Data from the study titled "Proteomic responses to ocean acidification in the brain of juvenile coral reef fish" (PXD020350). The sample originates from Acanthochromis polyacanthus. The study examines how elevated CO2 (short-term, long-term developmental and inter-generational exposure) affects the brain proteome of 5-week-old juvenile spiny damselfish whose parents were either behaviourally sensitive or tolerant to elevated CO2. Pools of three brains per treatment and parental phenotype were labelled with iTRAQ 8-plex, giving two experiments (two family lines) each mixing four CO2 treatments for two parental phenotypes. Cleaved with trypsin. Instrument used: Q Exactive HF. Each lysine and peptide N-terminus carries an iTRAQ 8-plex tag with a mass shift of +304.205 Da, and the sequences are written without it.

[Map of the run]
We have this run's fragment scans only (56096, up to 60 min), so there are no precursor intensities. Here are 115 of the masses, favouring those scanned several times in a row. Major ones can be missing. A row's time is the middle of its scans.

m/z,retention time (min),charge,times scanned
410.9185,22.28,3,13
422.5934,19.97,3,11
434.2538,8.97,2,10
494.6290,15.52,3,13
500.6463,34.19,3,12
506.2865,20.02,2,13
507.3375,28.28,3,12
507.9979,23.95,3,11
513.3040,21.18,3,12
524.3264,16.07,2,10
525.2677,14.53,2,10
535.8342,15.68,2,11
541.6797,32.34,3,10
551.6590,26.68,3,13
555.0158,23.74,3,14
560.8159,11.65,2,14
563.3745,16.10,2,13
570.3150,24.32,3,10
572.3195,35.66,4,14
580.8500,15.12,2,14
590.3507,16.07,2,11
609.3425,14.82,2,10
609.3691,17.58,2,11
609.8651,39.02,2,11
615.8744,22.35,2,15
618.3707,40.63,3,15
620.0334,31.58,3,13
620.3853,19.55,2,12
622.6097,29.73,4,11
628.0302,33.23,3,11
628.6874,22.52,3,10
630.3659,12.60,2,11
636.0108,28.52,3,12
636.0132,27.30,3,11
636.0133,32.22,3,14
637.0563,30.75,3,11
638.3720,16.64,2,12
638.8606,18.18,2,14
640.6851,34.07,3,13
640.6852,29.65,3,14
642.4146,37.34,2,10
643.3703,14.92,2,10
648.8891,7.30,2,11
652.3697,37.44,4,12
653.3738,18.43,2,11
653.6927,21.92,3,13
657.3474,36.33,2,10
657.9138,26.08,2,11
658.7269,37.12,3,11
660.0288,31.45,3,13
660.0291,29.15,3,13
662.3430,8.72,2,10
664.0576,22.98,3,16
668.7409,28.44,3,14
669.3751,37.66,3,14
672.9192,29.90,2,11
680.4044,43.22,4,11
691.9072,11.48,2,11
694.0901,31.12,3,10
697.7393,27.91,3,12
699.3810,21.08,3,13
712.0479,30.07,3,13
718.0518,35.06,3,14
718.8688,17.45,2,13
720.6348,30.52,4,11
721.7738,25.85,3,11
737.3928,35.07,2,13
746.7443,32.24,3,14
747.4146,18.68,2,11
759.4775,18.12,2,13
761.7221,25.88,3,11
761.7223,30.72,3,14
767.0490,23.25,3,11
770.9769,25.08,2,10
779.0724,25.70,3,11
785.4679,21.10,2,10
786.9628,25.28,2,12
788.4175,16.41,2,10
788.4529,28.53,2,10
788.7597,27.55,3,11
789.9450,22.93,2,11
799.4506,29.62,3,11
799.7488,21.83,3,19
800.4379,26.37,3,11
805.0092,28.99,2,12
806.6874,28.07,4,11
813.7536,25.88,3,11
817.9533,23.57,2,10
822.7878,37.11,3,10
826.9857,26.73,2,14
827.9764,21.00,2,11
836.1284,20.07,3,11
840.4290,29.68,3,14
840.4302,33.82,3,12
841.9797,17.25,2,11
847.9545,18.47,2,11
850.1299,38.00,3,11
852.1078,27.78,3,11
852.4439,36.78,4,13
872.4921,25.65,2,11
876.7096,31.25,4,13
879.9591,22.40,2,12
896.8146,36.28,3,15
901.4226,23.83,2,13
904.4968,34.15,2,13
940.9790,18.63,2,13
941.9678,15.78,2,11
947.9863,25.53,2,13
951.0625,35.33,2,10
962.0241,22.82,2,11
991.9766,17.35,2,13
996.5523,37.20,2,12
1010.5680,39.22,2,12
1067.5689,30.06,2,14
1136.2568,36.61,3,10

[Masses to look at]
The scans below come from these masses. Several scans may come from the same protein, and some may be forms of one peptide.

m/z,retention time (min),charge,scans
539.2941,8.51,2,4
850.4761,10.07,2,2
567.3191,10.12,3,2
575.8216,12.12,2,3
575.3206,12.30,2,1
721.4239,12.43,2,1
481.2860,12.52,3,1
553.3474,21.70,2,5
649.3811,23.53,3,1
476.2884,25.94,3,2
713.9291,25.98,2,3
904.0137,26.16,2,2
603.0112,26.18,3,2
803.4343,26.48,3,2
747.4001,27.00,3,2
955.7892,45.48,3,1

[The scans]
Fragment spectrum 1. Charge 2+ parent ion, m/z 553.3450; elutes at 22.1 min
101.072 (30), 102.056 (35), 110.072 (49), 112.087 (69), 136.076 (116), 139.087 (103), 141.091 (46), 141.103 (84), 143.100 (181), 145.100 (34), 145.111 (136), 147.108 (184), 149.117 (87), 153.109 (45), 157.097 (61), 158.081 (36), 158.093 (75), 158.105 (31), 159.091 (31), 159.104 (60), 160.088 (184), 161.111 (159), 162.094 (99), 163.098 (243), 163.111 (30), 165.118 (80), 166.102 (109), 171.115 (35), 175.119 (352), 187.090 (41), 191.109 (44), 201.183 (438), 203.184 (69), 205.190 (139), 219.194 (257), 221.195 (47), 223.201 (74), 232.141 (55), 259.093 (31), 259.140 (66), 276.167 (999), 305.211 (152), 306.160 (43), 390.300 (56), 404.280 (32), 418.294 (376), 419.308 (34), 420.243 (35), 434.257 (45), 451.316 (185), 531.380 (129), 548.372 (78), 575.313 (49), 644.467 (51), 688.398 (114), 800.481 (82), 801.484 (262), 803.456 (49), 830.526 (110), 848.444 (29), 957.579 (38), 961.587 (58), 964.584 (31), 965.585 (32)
Proposed sequence: LIIADTR, probability 0.98
Fragment annotation: R-17 immonium at 112.09, y1-17 at 158.09, y1 at 175.12, y2-17 at 259.14, y2 at 276.17, intact tag at 305.21, a1 at 390.30, b1 at 418.29, b2 at 531.38, y5 at 575.31, b3 at 644.47, y6 at 688.40, b5 at 830.53

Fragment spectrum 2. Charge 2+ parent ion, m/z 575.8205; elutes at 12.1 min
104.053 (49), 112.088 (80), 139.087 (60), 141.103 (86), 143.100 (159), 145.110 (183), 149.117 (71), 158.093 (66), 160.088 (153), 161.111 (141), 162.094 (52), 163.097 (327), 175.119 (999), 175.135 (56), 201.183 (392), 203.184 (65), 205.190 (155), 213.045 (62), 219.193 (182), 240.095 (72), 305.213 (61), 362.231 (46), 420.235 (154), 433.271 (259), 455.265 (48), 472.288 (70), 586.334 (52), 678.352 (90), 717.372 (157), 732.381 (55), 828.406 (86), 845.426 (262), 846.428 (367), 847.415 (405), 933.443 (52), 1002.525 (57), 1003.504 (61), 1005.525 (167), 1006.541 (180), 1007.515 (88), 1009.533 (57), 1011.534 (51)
Proposed sequence: QMNPSIR with an M+1 precursor, probability 0.98
Fragment annotation: M immonium at 104.05, R-17 immonium at 112.09, y1-17 at 158.09, y1 at 175.12, intact tag at 305.21, b1 at 433.27, y4-17 at 455.27, y4 at 472.29, y5 at 586.33, b3 at 678.35, y6 at 717.37

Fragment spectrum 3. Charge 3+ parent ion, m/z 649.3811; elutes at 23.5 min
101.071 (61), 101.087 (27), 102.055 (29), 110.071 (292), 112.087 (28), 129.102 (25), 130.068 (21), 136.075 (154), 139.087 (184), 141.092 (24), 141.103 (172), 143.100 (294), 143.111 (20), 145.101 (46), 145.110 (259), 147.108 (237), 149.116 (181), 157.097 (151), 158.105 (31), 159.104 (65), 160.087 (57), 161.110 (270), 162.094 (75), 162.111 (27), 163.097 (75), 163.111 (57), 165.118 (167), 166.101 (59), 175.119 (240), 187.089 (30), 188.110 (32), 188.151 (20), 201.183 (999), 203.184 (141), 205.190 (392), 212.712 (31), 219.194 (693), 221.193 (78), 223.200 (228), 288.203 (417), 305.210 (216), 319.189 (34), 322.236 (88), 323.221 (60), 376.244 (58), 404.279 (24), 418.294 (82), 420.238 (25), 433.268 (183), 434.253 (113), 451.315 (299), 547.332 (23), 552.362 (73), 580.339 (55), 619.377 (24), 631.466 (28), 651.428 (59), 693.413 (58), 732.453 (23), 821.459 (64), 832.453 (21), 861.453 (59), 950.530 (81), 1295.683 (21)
Proposed sequence: QFLFRPSDVTK, probability 0.90
Fragment annotation: Q immonium at 101.07, R-17 immonium at 112.09, intact tag at 305.21, b1 at 433.27, y1 at 451.32, b6^2+ at 547.33, y2 at 552.36, b2 at 580.34, y3 at 651.43, b3 at 693.41, y6 at 950.53, b8 at 1295.68

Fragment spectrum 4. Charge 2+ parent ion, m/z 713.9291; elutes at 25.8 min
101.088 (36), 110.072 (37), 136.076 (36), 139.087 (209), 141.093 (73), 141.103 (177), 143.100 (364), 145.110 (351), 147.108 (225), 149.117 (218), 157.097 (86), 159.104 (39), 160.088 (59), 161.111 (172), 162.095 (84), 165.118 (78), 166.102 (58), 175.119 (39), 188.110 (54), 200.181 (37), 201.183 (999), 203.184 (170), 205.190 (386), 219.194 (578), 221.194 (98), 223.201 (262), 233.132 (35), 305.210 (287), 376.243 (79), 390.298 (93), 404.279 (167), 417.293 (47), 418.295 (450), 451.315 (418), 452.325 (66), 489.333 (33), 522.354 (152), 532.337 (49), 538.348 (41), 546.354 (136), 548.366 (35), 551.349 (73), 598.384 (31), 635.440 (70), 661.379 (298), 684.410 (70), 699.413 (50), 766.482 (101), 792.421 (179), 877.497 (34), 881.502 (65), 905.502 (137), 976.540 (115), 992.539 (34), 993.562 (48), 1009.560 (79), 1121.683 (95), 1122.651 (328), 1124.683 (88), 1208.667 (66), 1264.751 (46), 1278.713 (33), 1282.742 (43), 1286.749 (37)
Proposed sequence: LQDMLAK, probability 0.99
Fragment annotation: intact tag at 305.21, a1 at 390.30, b1 at 418.30, y1 at 451.32, y2 at 522.35, b2 at 546.35, y3 at 635.44, b3 at 661.38, y4 at 766.48, b4 at 792.42, y5 at 881.50, b5 at 905.50, b6 at 976.54, y6-17 at 992.54, y6 at 1009.56

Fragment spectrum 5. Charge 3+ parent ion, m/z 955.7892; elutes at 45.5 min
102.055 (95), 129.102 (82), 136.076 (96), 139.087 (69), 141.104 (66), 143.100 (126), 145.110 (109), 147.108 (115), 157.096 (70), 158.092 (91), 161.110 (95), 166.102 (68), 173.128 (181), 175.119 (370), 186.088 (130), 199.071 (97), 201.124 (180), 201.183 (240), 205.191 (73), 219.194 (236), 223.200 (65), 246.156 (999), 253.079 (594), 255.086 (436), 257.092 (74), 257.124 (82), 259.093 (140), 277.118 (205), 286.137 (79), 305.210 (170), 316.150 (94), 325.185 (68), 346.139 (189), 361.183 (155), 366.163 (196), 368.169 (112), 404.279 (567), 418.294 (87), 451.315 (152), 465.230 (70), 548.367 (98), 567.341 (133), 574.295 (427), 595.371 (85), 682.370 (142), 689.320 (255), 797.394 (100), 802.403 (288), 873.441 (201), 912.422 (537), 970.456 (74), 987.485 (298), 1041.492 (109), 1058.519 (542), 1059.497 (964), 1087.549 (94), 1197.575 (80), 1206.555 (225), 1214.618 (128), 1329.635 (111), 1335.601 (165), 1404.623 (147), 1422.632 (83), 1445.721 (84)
Proposed sequence: VYDDDFFESLDGVANALDNVDAR with an M+1 precursor, probability 0.99
Fragment annotation: E immonium at 102.06, GV-28 internal at 129.10, Y immonium at 136.08, GV internal at 157.10, y1-17 at 158.09, SL-28 internal at 173.13, y1 at 175.12, AN internal at 186.09, SL internal at 201.12, y2 at 246.16, ANA internal at 257.12, FE internal at 277.12, LDG internal at 286.14, intact tag at 305.21, SLD internal at 316.15, y3 at 361.18, b1 at 404.28, b2 at 567.34, y5 at 574.30, b3 at 682.37, y6 at 689.32, b4 at 797.39, y7 at 802.40, y8 at 873.44, b5 at 912.42, y9-17 at 970.46, y9 at 987.49, y10 at 1058.52, b6 at 1059.50, y12-17 at 1197.58, b7 at 1206.56, y12 at 1214.62, y13 at 1329.64, b8 at 1335.60, b9-18 at 1404.62, b9 at 1422.63

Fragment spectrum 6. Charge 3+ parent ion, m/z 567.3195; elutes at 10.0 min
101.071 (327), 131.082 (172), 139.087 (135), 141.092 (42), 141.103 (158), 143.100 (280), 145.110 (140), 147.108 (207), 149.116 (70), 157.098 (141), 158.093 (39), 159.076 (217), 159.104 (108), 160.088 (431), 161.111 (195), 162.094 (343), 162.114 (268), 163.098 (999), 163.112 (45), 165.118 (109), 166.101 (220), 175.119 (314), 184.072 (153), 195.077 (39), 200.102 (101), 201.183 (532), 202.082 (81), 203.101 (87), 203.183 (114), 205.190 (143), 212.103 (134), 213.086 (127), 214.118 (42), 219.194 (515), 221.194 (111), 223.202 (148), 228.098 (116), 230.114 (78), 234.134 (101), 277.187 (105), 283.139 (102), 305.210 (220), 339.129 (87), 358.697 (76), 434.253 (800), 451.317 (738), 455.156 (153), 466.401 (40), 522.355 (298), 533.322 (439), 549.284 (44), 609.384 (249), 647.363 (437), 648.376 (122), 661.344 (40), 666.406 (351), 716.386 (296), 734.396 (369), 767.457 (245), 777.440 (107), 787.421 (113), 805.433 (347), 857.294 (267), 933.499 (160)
Proposed sequence: EVNSAQTGSAK, probability 0.99
Fragment annotation: Q immonium at 101.07, intact tag at 305.21, b1 at 434.25, y1 at 451.32, y2 at 522.36, b2 at 533.32, y3 at 609.38, b3 at 647.36, y4 at 666.41, b4-18 at 716.39, b4 at 734.40, y5 at 767.46, a5 at 777.44, b5-18 at 787.42, b5 at 805.43, b6 at 933.50

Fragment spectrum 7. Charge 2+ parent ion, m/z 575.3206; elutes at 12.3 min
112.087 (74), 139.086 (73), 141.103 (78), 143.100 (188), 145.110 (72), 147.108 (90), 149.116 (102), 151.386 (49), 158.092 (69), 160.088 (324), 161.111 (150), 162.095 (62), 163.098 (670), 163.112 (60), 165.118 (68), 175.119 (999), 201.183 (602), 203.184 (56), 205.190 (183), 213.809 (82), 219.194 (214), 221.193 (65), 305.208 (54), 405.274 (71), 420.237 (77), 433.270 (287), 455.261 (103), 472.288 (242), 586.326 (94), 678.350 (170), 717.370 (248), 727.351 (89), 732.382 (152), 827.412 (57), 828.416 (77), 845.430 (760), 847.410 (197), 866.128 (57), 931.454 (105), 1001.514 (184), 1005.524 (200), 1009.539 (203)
Proposed sequence: QMNPSIR, probability 0.95
Fragment annotation: R-17 immonium at 112.09, y1-17 at 158.09, y1 at 175.12, a1 at 405.27, b1 at 433.27, y4-17 at 455.26, y4 at 472.29, y5 at 586.33, b3 at 678.35, y6 at 717.37

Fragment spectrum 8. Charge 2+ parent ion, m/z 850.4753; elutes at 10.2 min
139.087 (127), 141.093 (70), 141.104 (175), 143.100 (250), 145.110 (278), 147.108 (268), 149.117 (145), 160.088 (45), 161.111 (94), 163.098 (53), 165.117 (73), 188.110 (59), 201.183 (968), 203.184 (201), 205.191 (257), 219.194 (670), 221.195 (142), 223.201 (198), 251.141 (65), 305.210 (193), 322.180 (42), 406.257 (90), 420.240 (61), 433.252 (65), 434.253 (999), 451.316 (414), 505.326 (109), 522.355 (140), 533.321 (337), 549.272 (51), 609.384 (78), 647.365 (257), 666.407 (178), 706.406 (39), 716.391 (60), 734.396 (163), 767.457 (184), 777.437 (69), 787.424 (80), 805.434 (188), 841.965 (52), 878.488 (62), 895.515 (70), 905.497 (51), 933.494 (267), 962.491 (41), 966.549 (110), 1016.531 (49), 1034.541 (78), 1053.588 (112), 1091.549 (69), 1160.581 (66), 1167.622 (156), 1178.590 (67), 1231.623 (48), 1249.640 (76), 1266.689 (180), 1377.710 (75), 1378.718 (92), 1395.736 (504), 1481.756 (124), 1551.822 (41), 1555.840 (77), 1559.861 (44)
The same neutral mass as scan 6, at another charge and at about the same time. The peaks in common include scan 6's b4, b5, b6, y1, y2, y3, y4 and y5.
Proposed sequence: EVNSAQTGSAK, probability 0.99
Fragment annotation: intact tag at 305.21, a1 at 406.26, b1 at 434.25, y1 at 451.32, a2 at 505.33, y2 at 522.36, b2 at 533.32, y3 at 609.38, b3 at 647.37, y4 at 666.41, a4 at 706.41, b4-18 at 716.39, b4 at 734.40, y5 at 767.46, a5 at 777.44, b5-18 at 787.42, b5 at 805.43, precursor-17^2+ at 841.97, y6-17 at 878.49, y6 at 895.52, a6 at 905.50, b6 at 933.49, y7 at 966.55, b7-18 at 1016.53, b7 at 1034.54, y8 at 1053.59, b8 at 1091.55, b9-18 at 1160.58, y9 at 1167.62, b9 at 1178.59, b10-18 at 1231.62, b10 at 1249.64, y10 at 1266.69

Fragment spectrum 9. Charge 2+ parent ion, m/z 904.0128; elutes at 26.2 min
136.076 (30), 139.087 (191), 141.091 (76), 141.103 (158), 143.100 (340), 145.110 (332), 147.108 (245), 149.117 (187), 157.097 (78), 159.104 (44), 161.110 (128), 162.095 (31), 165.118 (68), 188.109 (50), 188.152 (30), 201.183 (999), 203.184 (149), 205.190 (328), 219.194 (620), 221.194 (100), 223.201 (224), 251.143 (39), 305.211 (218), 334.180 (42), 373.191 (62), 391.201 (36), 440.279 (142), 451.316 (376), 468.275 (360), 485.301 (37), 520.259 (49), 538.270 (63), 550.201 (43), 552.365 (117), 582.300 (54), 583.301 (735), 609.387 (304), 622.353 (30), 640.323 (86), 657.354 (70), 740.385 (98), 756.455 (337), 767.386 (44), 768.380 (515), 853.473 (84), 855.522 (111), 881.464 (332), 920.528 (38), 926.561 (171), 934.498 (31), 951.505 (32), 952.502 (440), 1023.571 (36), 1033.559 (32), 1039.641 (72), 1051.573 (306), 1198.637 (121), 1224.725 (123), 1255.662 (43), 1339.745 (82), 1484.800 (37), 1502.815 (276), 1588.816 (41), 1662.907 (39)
Proposed sequence: YDGQIAVFGTK, probability 0.99
Fragment annotation: Y immonium at 136.08, intact tag at 305.21, a1 at 440.28, y1 at 451.32, b1 at 468.28, y2 at 552.37, b2 at 583.30, y3 at 609.39, b3 at 640.32, a4 at 740.39, y4 at 756.46, b4 at 768.38, a5 at 853.47, y5 at 855.52, b5 at 881.46, y6 at 926.56, b6-18 at 934.50, b6 at 952.50, a7 at 1023.57, b7-18 at 1033.56, y7 at 1039.64, b7 at 1051.57, b8 at 1198.64, y9 at 1224.73, b9 at 1255.66, y10 at 1339.75

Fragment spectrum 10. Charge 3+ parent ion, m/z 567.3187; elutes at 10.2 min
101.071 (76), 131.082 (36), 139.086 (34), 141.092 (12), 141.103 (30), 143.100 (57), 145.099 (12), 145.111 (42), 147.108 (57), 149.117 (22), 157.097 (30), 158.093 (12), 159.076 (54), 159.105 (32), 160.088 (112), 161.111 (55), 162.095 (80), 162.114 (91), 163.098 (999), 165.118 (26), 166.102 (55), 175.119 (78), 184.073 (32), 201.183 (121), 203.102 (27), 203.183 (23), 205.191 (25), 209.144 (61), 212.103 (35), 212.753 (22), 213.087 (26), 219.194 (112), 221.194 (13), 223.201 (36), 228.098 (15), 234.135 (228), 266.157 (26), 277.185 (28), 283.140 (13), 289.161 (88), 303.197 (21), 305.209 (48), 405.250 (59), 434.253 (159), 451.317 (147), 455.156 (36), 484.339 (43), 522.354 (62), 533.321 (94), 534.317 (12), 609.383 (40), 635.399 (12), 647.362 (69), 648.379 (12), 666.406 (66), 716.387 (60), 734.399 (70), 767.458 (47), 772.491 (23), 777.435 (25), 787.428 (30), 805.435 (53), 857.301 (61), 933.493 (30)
Same neutral mass as scan 8, at another charge and at about the same time. The peaks in common include scan 8's b4, b5, b6, y1, y2, y3, y4 and y5.
Proposed sequence: EVNSAQTGSAK, probability 0.99
Fragment annotation: Q immonium at 101.07, intact tag at 305.21, b1 at 434.25, y1 at 451.32, y2 at 522.35, b2 at 533.32, y3 at 609.38, b3 at 647.36, y4 at 666.41, b4-18 at 716.39, b4 at 734.40, y5 at 767.46, a5 at 777.44, b5-18 at 787.43, b5 at 805.44, b6 at 933.49

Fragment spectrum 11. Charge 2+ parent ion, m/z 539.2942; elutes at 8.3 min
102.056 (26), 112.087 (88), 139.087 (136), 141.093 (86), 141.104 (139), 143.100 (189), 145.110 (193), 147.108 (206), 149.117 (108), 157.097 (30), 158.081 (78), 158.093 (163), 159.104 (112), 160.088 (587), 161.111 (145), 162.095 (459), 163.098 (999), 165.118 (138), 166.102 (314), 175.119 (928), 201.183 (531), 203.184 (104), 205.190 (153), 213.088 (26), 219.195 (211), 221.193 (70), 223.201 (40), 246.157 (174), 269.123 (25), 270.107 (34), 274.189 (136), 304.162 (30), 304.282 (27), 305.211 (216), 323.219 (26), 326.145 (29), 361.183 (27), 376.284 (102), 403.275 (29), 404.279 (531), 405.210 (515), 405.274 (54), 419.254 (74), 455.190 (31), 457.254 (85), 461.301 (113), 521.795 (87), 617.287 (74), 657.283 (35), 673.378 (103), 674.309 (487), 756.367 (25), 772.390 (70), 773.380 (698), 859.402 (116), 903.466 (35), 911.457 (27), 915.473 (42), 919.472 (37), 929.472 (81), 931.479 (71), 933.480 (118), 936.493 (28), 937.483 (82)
Proposed sequence: VGPDTER, probability 0.98
Fragment annotation: E immonium at 102.06, R-17 immonium at 112.09, y1-17 at 158.09, y1 at 175.12, GPD internal at 270.11, y2 at 304.16, intact tag at 305.21, a1 at 376.28, b1 at 404.28, y3 at 405.21, b2 at 461.30, y5 at 617.29, y6-17 at 657.28, b4 at 673.38, y6 at 674.31, b6 at 903.47

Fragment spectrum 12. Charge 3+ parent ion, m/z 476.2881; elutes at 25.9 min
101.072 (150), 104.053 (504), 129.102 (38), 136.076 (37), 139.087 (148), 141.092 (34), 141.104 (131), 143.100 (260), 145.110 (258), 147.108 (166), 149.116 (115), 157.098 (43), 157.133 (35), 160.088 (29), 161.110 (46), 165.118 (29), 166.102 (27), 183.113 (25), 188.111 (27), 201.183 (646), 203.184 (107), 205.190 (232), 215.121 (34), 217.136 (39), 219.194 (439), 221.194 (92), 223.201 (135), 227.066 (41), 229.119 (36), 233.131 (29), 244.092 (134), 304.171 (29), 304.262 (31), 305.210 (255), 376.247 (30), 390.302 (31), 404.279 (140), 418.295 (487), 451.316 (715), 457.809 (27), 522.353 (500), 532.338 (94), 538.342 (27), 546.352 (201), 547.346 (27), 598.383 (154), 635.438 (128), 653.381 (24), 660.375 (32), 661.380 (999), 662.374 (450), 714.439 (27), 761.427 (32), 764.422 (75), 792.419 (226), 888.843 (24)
Same neutral mass as scan 4, at another charge and at about the same time. Recurring here: scan 4's b1, b2, b3, b4, y1, y2 and y3.
Proposed sequence: LQDMLAK, probability 0.99
Fragment annotation: Q immonium at 101.07, M immonium at 104.05, QD internal at 244.09, intact tag at 305.21, a1 at 390.30, b1 at 418.30, y1 at 451.32, y2 at 522.35, b2 at 546.35, y3 at 635.44, b3 at 661.38, a4 at 764.42, b4 at 792.42

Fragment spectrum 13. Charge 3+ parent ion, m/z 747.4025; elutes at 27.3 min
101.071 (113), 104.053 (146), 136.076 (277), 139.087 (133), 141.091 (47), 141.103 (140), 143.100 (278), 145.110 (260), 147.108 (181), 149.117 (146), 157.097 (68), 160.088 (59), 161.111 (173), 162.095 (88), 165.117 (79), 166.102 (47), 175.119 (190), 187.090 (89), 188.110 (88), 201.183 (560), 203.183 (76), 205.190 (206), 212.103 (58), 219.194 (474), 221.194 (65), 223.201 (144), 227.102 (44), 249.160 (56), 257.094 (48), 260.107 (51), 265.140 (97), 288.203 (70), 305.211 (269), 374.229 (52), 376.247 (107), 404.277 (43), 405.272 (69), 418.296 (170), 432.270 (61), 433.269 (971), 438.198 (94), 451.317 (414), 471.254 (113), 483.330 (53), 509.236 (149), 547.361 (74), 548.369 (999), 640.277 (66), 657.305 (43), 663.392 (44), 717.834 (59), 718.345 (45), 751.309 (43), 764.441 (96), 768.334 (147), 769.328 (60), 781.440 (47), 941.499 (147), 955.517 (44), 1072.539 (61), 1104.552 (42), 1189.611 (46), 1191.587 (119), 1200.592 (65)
Proposed sequence: QPPENAMQYLTDPK, probability 0.99
Fragment annotation: Q immonium at 101.07, M immonium at 104.05, Y immonium at 136.08, intact tag at 305.21, a1 at 405.27, b1 at 433.27, PPEN internal at 438.20, y1 at 451.32, PPENA internal at 509.24, y2 at 548.37, PPENAM internal at 640.28, y3 at 663.39, y4 at 764.44, b6 at 941.50, b7 at 1072.54, b8 at 1200.59

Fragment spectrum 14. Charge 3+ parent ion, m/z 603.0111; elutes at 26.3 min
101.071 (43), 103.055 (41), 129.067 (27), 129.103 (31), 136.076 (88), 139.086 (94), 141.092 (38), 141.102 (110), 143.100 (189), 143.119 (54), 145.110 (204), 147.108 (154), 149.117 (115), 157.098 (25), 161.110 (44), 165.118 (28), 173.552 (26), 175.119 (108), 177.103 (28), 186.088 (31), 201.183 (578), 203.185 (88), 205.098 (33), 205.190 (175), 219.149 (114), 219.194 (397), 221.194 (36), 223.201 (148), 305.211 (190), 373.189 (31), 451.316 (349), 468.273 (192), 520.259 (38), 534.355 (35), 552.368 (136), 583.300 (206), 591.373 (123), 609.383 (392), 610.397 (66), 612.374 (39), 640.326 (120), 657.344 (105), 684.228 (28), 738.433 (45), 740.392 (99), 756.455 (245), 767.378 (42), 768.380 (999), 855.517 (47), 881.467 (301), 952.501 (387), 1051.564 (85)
The same neutral mass as scan 9, in a different charge state and at about the same time. Recurring here: scan 9's b5, b6, b7, y1, y2, y3, y4 and y5.
Proposed sequence: YDGQIAVFGTK, probability 0.99
Fragment annotation: Q immonium at 101.07, Y immonium at 136.08, FG-28 internal at 177.10, GQ internal at 186.09, FG internal at 205.10, intact tag at 305.21, y1 at 451.32, b1 at 468.27, y2-18 at 534.36, y2 at 552.37, b2 at 583.30, y3-18 at 591.37, y3 at 609.38, b3 at 640.33, y4-18 at 738.43, y4 at 756.46, b4 at 768.38, y5 at 855.52, b5 at 881.47, b6 at 952.50, b7 at 1051.56

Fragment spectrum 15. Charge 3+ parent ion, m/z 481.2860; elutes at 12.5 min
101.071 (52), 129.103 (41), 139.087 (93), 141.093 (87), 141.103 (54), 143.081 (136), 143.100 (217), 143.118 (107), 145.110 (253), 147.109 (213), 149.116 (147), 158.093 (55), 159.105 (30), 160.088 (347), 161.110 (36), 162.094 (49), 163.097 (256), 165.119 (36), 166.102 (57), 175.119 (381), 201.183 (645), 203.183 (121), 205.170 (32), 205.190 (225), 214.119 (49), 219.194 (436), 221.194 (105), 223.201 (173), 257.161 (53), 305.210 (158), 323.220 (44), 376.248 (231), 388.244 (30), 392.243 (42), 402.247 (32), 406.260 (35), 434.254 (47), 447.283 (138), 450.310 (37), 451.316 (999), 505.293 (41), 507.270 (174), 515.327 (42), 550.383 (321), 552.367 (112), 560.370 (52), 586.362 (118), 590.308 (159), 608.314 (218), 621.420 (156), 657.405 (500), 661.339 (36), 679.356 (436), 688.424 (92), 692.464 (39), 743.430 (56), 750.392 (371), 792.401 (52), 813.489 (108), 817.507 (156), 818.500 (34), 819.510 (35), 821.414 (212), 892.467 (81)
Proposed sequence: SDTAAAAVK, probability 0.99
Fragment annotation: AAA internal at 214.12, intact tag at 305.21, b1 at 392.24, y1 at 451.32, b2 at 507.27, y2 at 550.38, b3-18 at 590.31, b3 at 608.31, y3 at 621.42, b4-18 at 661.34, b4 at 679.36, y4 at 692.46, b5 at 750.39, y6-17 at 817.51, b7 at 892.47

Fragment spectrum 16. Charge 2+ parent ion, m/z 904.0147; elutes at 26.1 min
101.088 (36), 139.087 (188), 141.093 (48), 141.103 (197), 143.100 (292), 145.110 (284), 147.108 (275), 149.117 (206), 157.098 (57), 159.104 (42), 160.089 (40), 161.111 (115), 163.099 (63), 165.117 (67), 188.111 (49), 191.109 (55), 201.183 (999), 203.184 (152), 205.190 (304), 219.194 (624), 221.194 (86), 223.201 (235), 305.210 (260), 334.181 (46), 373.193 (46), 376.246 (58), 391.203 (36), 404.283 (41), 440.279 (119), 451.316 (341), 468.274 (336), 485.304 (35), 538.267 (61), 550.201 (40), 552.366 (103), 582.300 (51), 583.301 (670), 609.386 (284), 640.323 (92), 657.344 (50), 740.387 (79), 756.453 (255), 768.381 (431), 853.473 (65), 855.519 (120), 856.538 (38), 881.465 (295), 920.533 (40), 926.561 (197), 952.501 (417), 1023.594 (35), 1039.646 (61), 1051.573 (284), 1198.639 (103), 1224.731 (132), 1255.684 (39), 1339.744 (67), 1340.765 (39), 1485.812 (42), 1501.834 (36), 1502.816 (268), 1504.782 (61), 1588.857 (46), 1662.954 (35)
The same neutral mass as scan 14, in a different charge state and at about the same time. The peaks in common include scan 14's b5, b6, b7, y1, y2, y3, y4 and y5.
Proposed sequence: YDGQIAVFGTK, probability 0.99
Fragment annotation: intact tag at 305.21, a1 at 440.28, y1 at 451.32, b1 at 468.27, y2 at 552.37, b2 at 583.30, y3 at 609.39, b3 at 640.32, a4 at 740.39, y4 at 756.45, b4 at 768.38, a5 at 853.47, y5 at 855.52, b5 at 881.47, y6 at 926.56, b6 at 952.50, y7 at 1039.65, b7 at 1051.57, b8 at 1198.64, y9 at 1224.73, y10 at 1339.74

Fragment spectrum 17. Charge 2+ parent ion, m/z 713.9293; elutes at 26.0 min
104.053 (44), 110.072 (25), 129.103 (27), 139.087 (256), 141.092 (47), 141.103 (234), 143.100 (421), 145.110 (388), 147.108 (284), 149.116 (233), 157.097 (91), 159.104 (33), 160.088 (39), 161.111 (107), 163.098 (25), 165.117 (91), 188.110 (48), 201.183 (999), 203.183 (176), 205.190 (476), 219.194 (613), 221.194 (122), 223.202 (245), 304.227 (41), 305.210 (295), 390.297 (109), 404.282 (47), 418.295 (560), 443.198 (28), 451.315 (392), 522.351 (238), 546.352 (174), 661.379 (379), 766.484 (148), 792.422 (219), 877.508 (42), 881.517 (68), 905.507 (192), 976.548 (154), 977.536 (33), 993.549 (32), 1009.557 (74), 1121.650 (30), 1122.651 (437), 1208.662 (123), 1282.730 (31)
The same precursor as scan 4 and at about the same time. Shared peaks include that scan's b4, b5, b6, y1, y2, y4, y5 and y6.
Proposed sequence: LQDMLAK, probability 0.99
Fragment annotation: M immonium at 104.05, intact tag at 305.21, a1 at 390.30, b1 at 418.30, y1 at 451.32, y2 at 522.35, b2 at 546.35, b3 at 661.38, y4 at 766.48, b4 at 792.42, a5 at 877.51, y5 at 881.52, b5 at 905.51, b6 at 976.55, y6 at 1009.56

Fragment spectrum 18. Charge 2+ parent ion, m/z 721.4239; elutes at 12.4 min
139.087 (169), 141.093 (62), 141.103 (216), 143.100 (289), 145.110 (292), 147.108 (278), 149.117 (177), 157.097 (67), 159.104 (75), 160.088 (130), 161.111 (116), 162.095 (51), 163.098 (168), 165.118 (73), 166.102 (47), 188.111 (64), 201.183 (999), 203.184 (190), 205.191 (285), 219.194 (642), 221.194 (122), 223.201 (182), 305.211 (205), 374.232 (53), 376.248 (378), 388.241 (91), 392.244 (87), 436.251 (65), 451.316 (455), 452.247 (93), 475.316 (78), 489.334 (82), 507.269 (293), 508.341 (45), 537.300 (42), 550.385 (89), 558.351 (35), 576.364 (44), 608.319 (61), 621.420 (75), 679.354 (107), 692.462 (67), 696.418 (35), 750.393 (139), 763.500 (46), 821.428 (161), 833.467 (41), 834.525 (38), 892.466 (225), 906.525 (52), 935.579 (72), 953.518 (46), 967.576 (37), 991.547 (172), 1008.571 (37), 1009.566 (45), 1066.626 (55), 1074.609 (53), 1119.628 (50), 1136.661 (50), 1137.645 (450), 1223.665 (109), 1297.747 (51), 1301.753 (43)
The same neutral mass as scan 15, in a different charge state and at about the same time. Recurring here: scan 15's b3, b4, b5, b7, y1, y2, y3 and y4.
Proposed sequence: SDTAAAAVK, probability 0.99
Fragment annotation: intact tag at 305.21, b1 at 392.24, y1 at 451.32, b2 at 507.27, y2 at 550.39, b3 at 608.32, y3 at 621.42, b4 at 679.35, y4 at 692.46, b5 at 750.39, y5 at 763.50, b6 at 821.43, y6 at 834.53, b7 at 892.47, y7 at 935.58

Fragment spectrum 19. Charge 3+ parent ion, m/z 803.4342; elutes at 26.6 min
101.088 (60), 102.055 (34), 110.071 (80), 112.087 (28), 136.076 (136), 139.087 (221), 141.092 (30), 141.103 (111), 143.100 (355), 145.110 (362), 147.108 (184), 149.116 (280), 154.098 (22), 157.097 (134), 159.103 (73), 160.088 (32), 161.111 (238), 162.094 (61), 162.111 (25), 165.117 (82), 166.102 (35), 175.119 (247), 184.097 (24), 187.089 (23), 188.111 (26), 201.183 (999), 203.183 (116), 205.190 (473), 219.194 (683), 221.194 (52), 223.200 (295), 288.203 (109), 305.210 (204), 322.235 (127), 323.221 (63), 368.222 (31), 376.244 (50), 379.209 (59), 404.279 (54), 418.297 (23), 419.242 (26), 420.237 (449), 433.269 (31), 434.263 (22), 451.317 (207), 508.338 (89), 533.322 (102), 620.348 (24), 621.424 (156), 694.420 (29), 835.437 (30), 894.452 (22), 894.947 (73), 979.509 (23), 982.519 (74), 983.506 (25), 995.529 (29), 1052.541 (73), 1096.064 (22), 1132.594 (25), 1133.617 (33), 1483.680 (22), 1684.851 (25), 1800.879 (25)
Proposed sequence: DLSSQFYLREEDLGK, probability 0.99
Fragment annotation: E immonium at 102.06, R-17 immonium at 112.09, Y immonium at 136.08, intact tag at 305.21, b1 at 420.24, y1 at 451.32, y2 at 508.34, b2 at 533.32, b3 at 620.35, y3 at 621.42, b5 at 835.44, b12^2+ at 894.45, b14^2+ at 979.51, b6 at 982.52, y7-17 at 1133.62

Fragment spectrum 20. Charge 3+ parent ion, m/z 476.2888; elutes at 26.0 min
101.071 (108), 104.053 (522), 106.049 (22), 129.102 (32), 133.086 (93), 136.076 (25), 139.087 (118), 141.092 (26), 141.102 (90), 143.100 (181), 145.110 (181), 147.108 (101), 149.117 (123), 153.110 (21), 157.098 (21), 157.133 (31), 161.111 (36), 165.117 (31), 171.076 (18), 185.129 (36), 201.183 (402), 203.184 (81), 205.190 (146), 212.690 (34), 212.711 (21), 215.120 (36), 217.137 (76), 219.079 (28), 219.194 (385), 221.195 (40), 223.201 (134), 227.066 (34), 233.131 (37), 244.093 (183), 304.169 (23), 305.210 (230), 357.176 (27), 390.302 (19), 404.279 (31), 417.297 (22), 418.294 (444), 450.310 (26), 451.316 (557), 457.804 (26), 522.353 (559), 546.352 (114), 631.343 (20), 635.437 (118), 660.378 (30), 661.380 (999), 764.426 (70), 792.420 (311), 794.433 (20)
Same neutral mass as scan 17, in a different charge state and at about the same time. Shared peaks include scan 17's b1, b2, b3, b4, y1 and y2.
Proposed sequence: LQDMLAK, probability 0.99
Fragment annotation: Q immonium at 101.07, M immonium at 104.05, LA-28 internal at 157.13, LA internal at 185.13, QD internal at 244.09, intact tag at 305.21, a1 at 390.30, b1 at 418.29, y1 at 451.32, y2 at 522.35, b2 at 546.35, y3 at 635.44, b3 at 661.38, a4 at 764.43, b4 at 792.42

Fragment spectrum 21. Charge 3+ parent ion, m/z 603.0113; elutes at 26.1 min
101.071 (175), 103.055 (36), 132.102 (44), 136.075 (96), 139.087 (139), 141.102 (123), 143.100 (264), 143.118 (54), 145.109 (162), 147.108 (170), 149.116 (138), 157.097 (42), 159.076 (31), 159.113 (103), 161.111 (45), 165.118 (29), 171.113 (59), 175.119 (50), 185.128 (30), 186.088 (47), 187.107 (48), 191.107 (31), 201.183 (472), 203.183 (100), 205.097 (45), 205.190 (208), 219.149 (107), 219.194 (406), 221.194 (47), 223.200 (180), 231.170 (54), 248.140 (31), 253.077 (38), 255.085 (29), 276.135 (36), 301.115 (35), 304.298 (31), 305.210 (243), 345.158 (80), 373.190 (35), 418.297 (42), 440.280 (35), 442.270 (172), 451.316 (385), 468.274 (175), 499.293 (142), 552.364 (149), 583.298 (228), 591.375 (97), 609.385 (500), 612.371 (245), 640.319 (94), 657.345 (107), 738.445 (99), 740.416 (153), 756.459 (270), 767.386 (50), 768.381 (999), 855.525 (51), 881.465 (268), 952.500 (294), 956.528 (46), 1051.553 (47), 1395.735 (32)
Same precursor as scan 14 and at about the same time. Recurring here: that scan's b4, b5, b6, y1, y2, y3, y4 and y5.
Proposed sequence: YDGQIAVFGTK, probability 0.99
Fragment annotation: Q immonium at 101.07, Y immonium at 136.08, AV-28 internal at 143.12, GT internal at 159.08, AV internal at 171.11, IA internal at 185.13, GQ internal at 186.09, FG internal at 205.10, DGQ internal at 301.12, intact tag at 305.21, a1 at 440.28, y1 at 451.32, b1 at 468.27, y2 at 552.36, b2 at 583.30, y3-18 at 591.38, y3 at 609.39, b3 at 640.32, y4-18 at 738.45, y4 at 756.46, b4 at 768.38, y5 at 855.53, b5 at 881.47, b6 at 952.50

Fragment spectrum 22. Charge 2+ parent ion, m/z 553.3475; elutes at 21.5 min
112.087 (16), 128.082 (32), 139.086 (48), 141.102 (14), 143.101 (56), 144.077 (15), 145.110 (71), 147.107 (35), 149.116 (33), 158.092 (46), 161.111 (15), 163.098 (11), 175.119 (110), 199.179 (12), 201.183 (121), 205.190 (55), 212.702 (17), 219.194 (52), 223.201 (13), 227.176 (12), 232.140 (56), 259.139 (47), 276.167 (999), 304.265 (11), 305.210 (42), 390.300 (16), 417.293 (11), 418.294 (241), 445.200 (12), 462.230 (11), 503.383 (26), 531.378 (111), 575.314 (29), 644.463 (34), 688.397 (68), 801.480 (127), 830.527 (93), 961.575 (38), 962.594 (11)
Same precursor as scan 1. Recurring here: that scan's b1, b2, b3, b5, y1, y2, y5 and y6.
Proposed sequence: LIIADTR, probability 0.99
Fragment annotation: R-17 immonium at 112.09, y1-17 at 158.09, y1 at 175.12, II-28 internal at 199.18, II internal at 227.18, y2-17 at 259.14, y2 at 276.17, intact tag at 305.21, a1 at 390.30, b1 at 418.29, y4-17 at 445.20, y4 at 462.23, a2 at 503.38, b2 at 531.38, y5 at 575.31, b3 at 644.46, y6 at 688.40, b5 at 830.53

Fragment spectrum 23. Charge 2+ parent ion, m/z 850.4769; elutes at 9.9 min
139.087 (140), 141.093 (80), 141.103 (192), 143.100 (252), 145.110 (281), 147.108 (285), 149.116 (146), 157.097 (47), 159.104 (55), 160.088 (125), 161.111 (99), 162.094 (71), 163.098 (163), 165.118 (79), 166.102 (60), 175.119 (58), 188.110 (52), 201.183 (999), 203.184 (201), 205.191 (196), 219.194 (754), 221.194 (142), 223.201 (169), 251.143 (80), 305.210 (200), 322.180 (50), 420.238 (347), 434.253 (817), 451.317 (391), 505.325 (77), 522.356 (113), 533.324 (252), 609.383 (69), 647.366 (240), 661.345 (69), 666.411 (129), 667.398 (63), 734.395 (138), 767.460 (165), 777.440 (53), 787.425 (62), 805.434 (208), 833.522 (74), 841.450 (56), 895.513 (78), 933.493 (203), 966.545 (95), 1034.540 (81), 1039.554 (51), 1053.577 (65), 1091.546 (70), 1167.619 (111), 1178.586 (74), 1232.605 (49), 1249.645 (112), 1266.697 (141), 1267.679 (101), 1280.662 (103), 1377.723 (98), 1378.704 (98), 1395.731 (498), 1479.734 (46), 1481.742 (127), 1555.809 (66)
The same neutral mass as scan 6, at another charge and at about the same time. The peaks in common include scan 6's b4, b5, b6, y1, y2, y3, y4 and y5.
Proposed sequence: EVNSAQTGSAK, probability 0.99
Fragment annotation: intact tag at 305.21, b1 at 434.25, y1 at 451.32, a2 at 505.33, y2 at 522.36, b2 at 533.32, y3 at 609.38, b3 at 647.37, y4 at 666.41, b4 at 734.40, y5 at 767.46, a5 at 777.44, b5-18 at 787.43, b5 at 805.43, y6 at 895.51, b6 at 933.49, y7 at 966.55, b7 at 1034.54, y8 at 1053.58, b8 at 1091.55, y9 at 1167.62, b9 at 1178.59, b10-17 at 1232.61, b10 at 1249.65, y10 at 1266.70

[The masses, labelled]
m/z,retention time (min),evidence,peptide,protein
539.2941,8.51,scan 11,VGPDTER,E1 ubiquitin-activating enzyme (A0A3Q1GLA4)
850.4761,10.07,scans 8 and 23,EVNSAQTGSAK,E1 ubiquitin-activating enzyme (A0A3Q1GLA4)
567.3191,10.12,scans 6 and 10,EVNSAQTGSAK,E1 ubiquitin-activating enzyme (A0A3Q1GLA4)
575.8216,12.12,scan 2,QMNPSIR with an M+1 precursor,E1 ubiquitin-activating enzyme (A0A3Q1GLA4)
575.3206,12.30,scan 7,QMNPSIR,E1 ubiquitin-activating enzyme (A0A3Q1GLA4)
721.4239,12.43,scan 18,SDTAAAAVK,E1 ubiquitin-activating enzyme (A0A3Q1GLA4)
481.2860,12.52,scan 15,SDTAAAAVK,E1 ubiquitin-activating enzyme (A0A3Q1GLA4)
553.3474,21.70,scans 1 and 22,LIIADTR,E1 ubiquitin-activating enzyme (A0A3Q1GLA4)
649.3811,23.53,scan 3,QFLFRPSDVTK,E1 ubiquitin-activating enzyme (A0A3Q1GLA4)
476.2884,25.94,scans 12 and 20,LQDMLAK,E1 ubiquitin-activating enzyme (A0A3Q1GLA4)
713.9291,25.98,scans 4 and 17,LQDMLAK,E1 ubiquitin-activating enzyme (A0A3Q1GLA4)
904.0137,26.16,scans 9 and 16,YDGQIAVFGTK,E1 ubiquitin-activating enzyme (A0A3Q1GLA4)
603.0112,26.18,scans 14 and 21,YDGQIAVFGTK,E1 ubiquitin-activating enzyme (A0A3Q1GLA4)
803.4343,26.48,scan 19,DLSSQFYLREEDLGK,E1 ubiquitin-activating enzyme (A0A3Q1GLA4)
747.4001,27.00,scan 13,QPPENAMQYLTDPK,E1 ubiquitin-activating enzyme (A0A3Q1GLA4)
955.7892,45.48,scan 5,VYDDDFFESLDGVANALDNVDAR with an M+1 precursor,E1 ubiquitin-activating enzyme (A0A3Q1GLA4)

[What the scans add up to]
- Scans 1, 2, 3, 4, 5, 6, 7, 8, 9, 10, 11, 12, 13, 14, 15, 16, 17, 18, 19, 20, 21, 22 and 23: 11 peptides of E1 ubiquitin-activating enzyme (A0A3Q1GLA4). These scans cover residues 111-125, 186-192, 364-374, 452-469, 516-526, 529-544, 552-581 and 658-671 of its 1057 residues.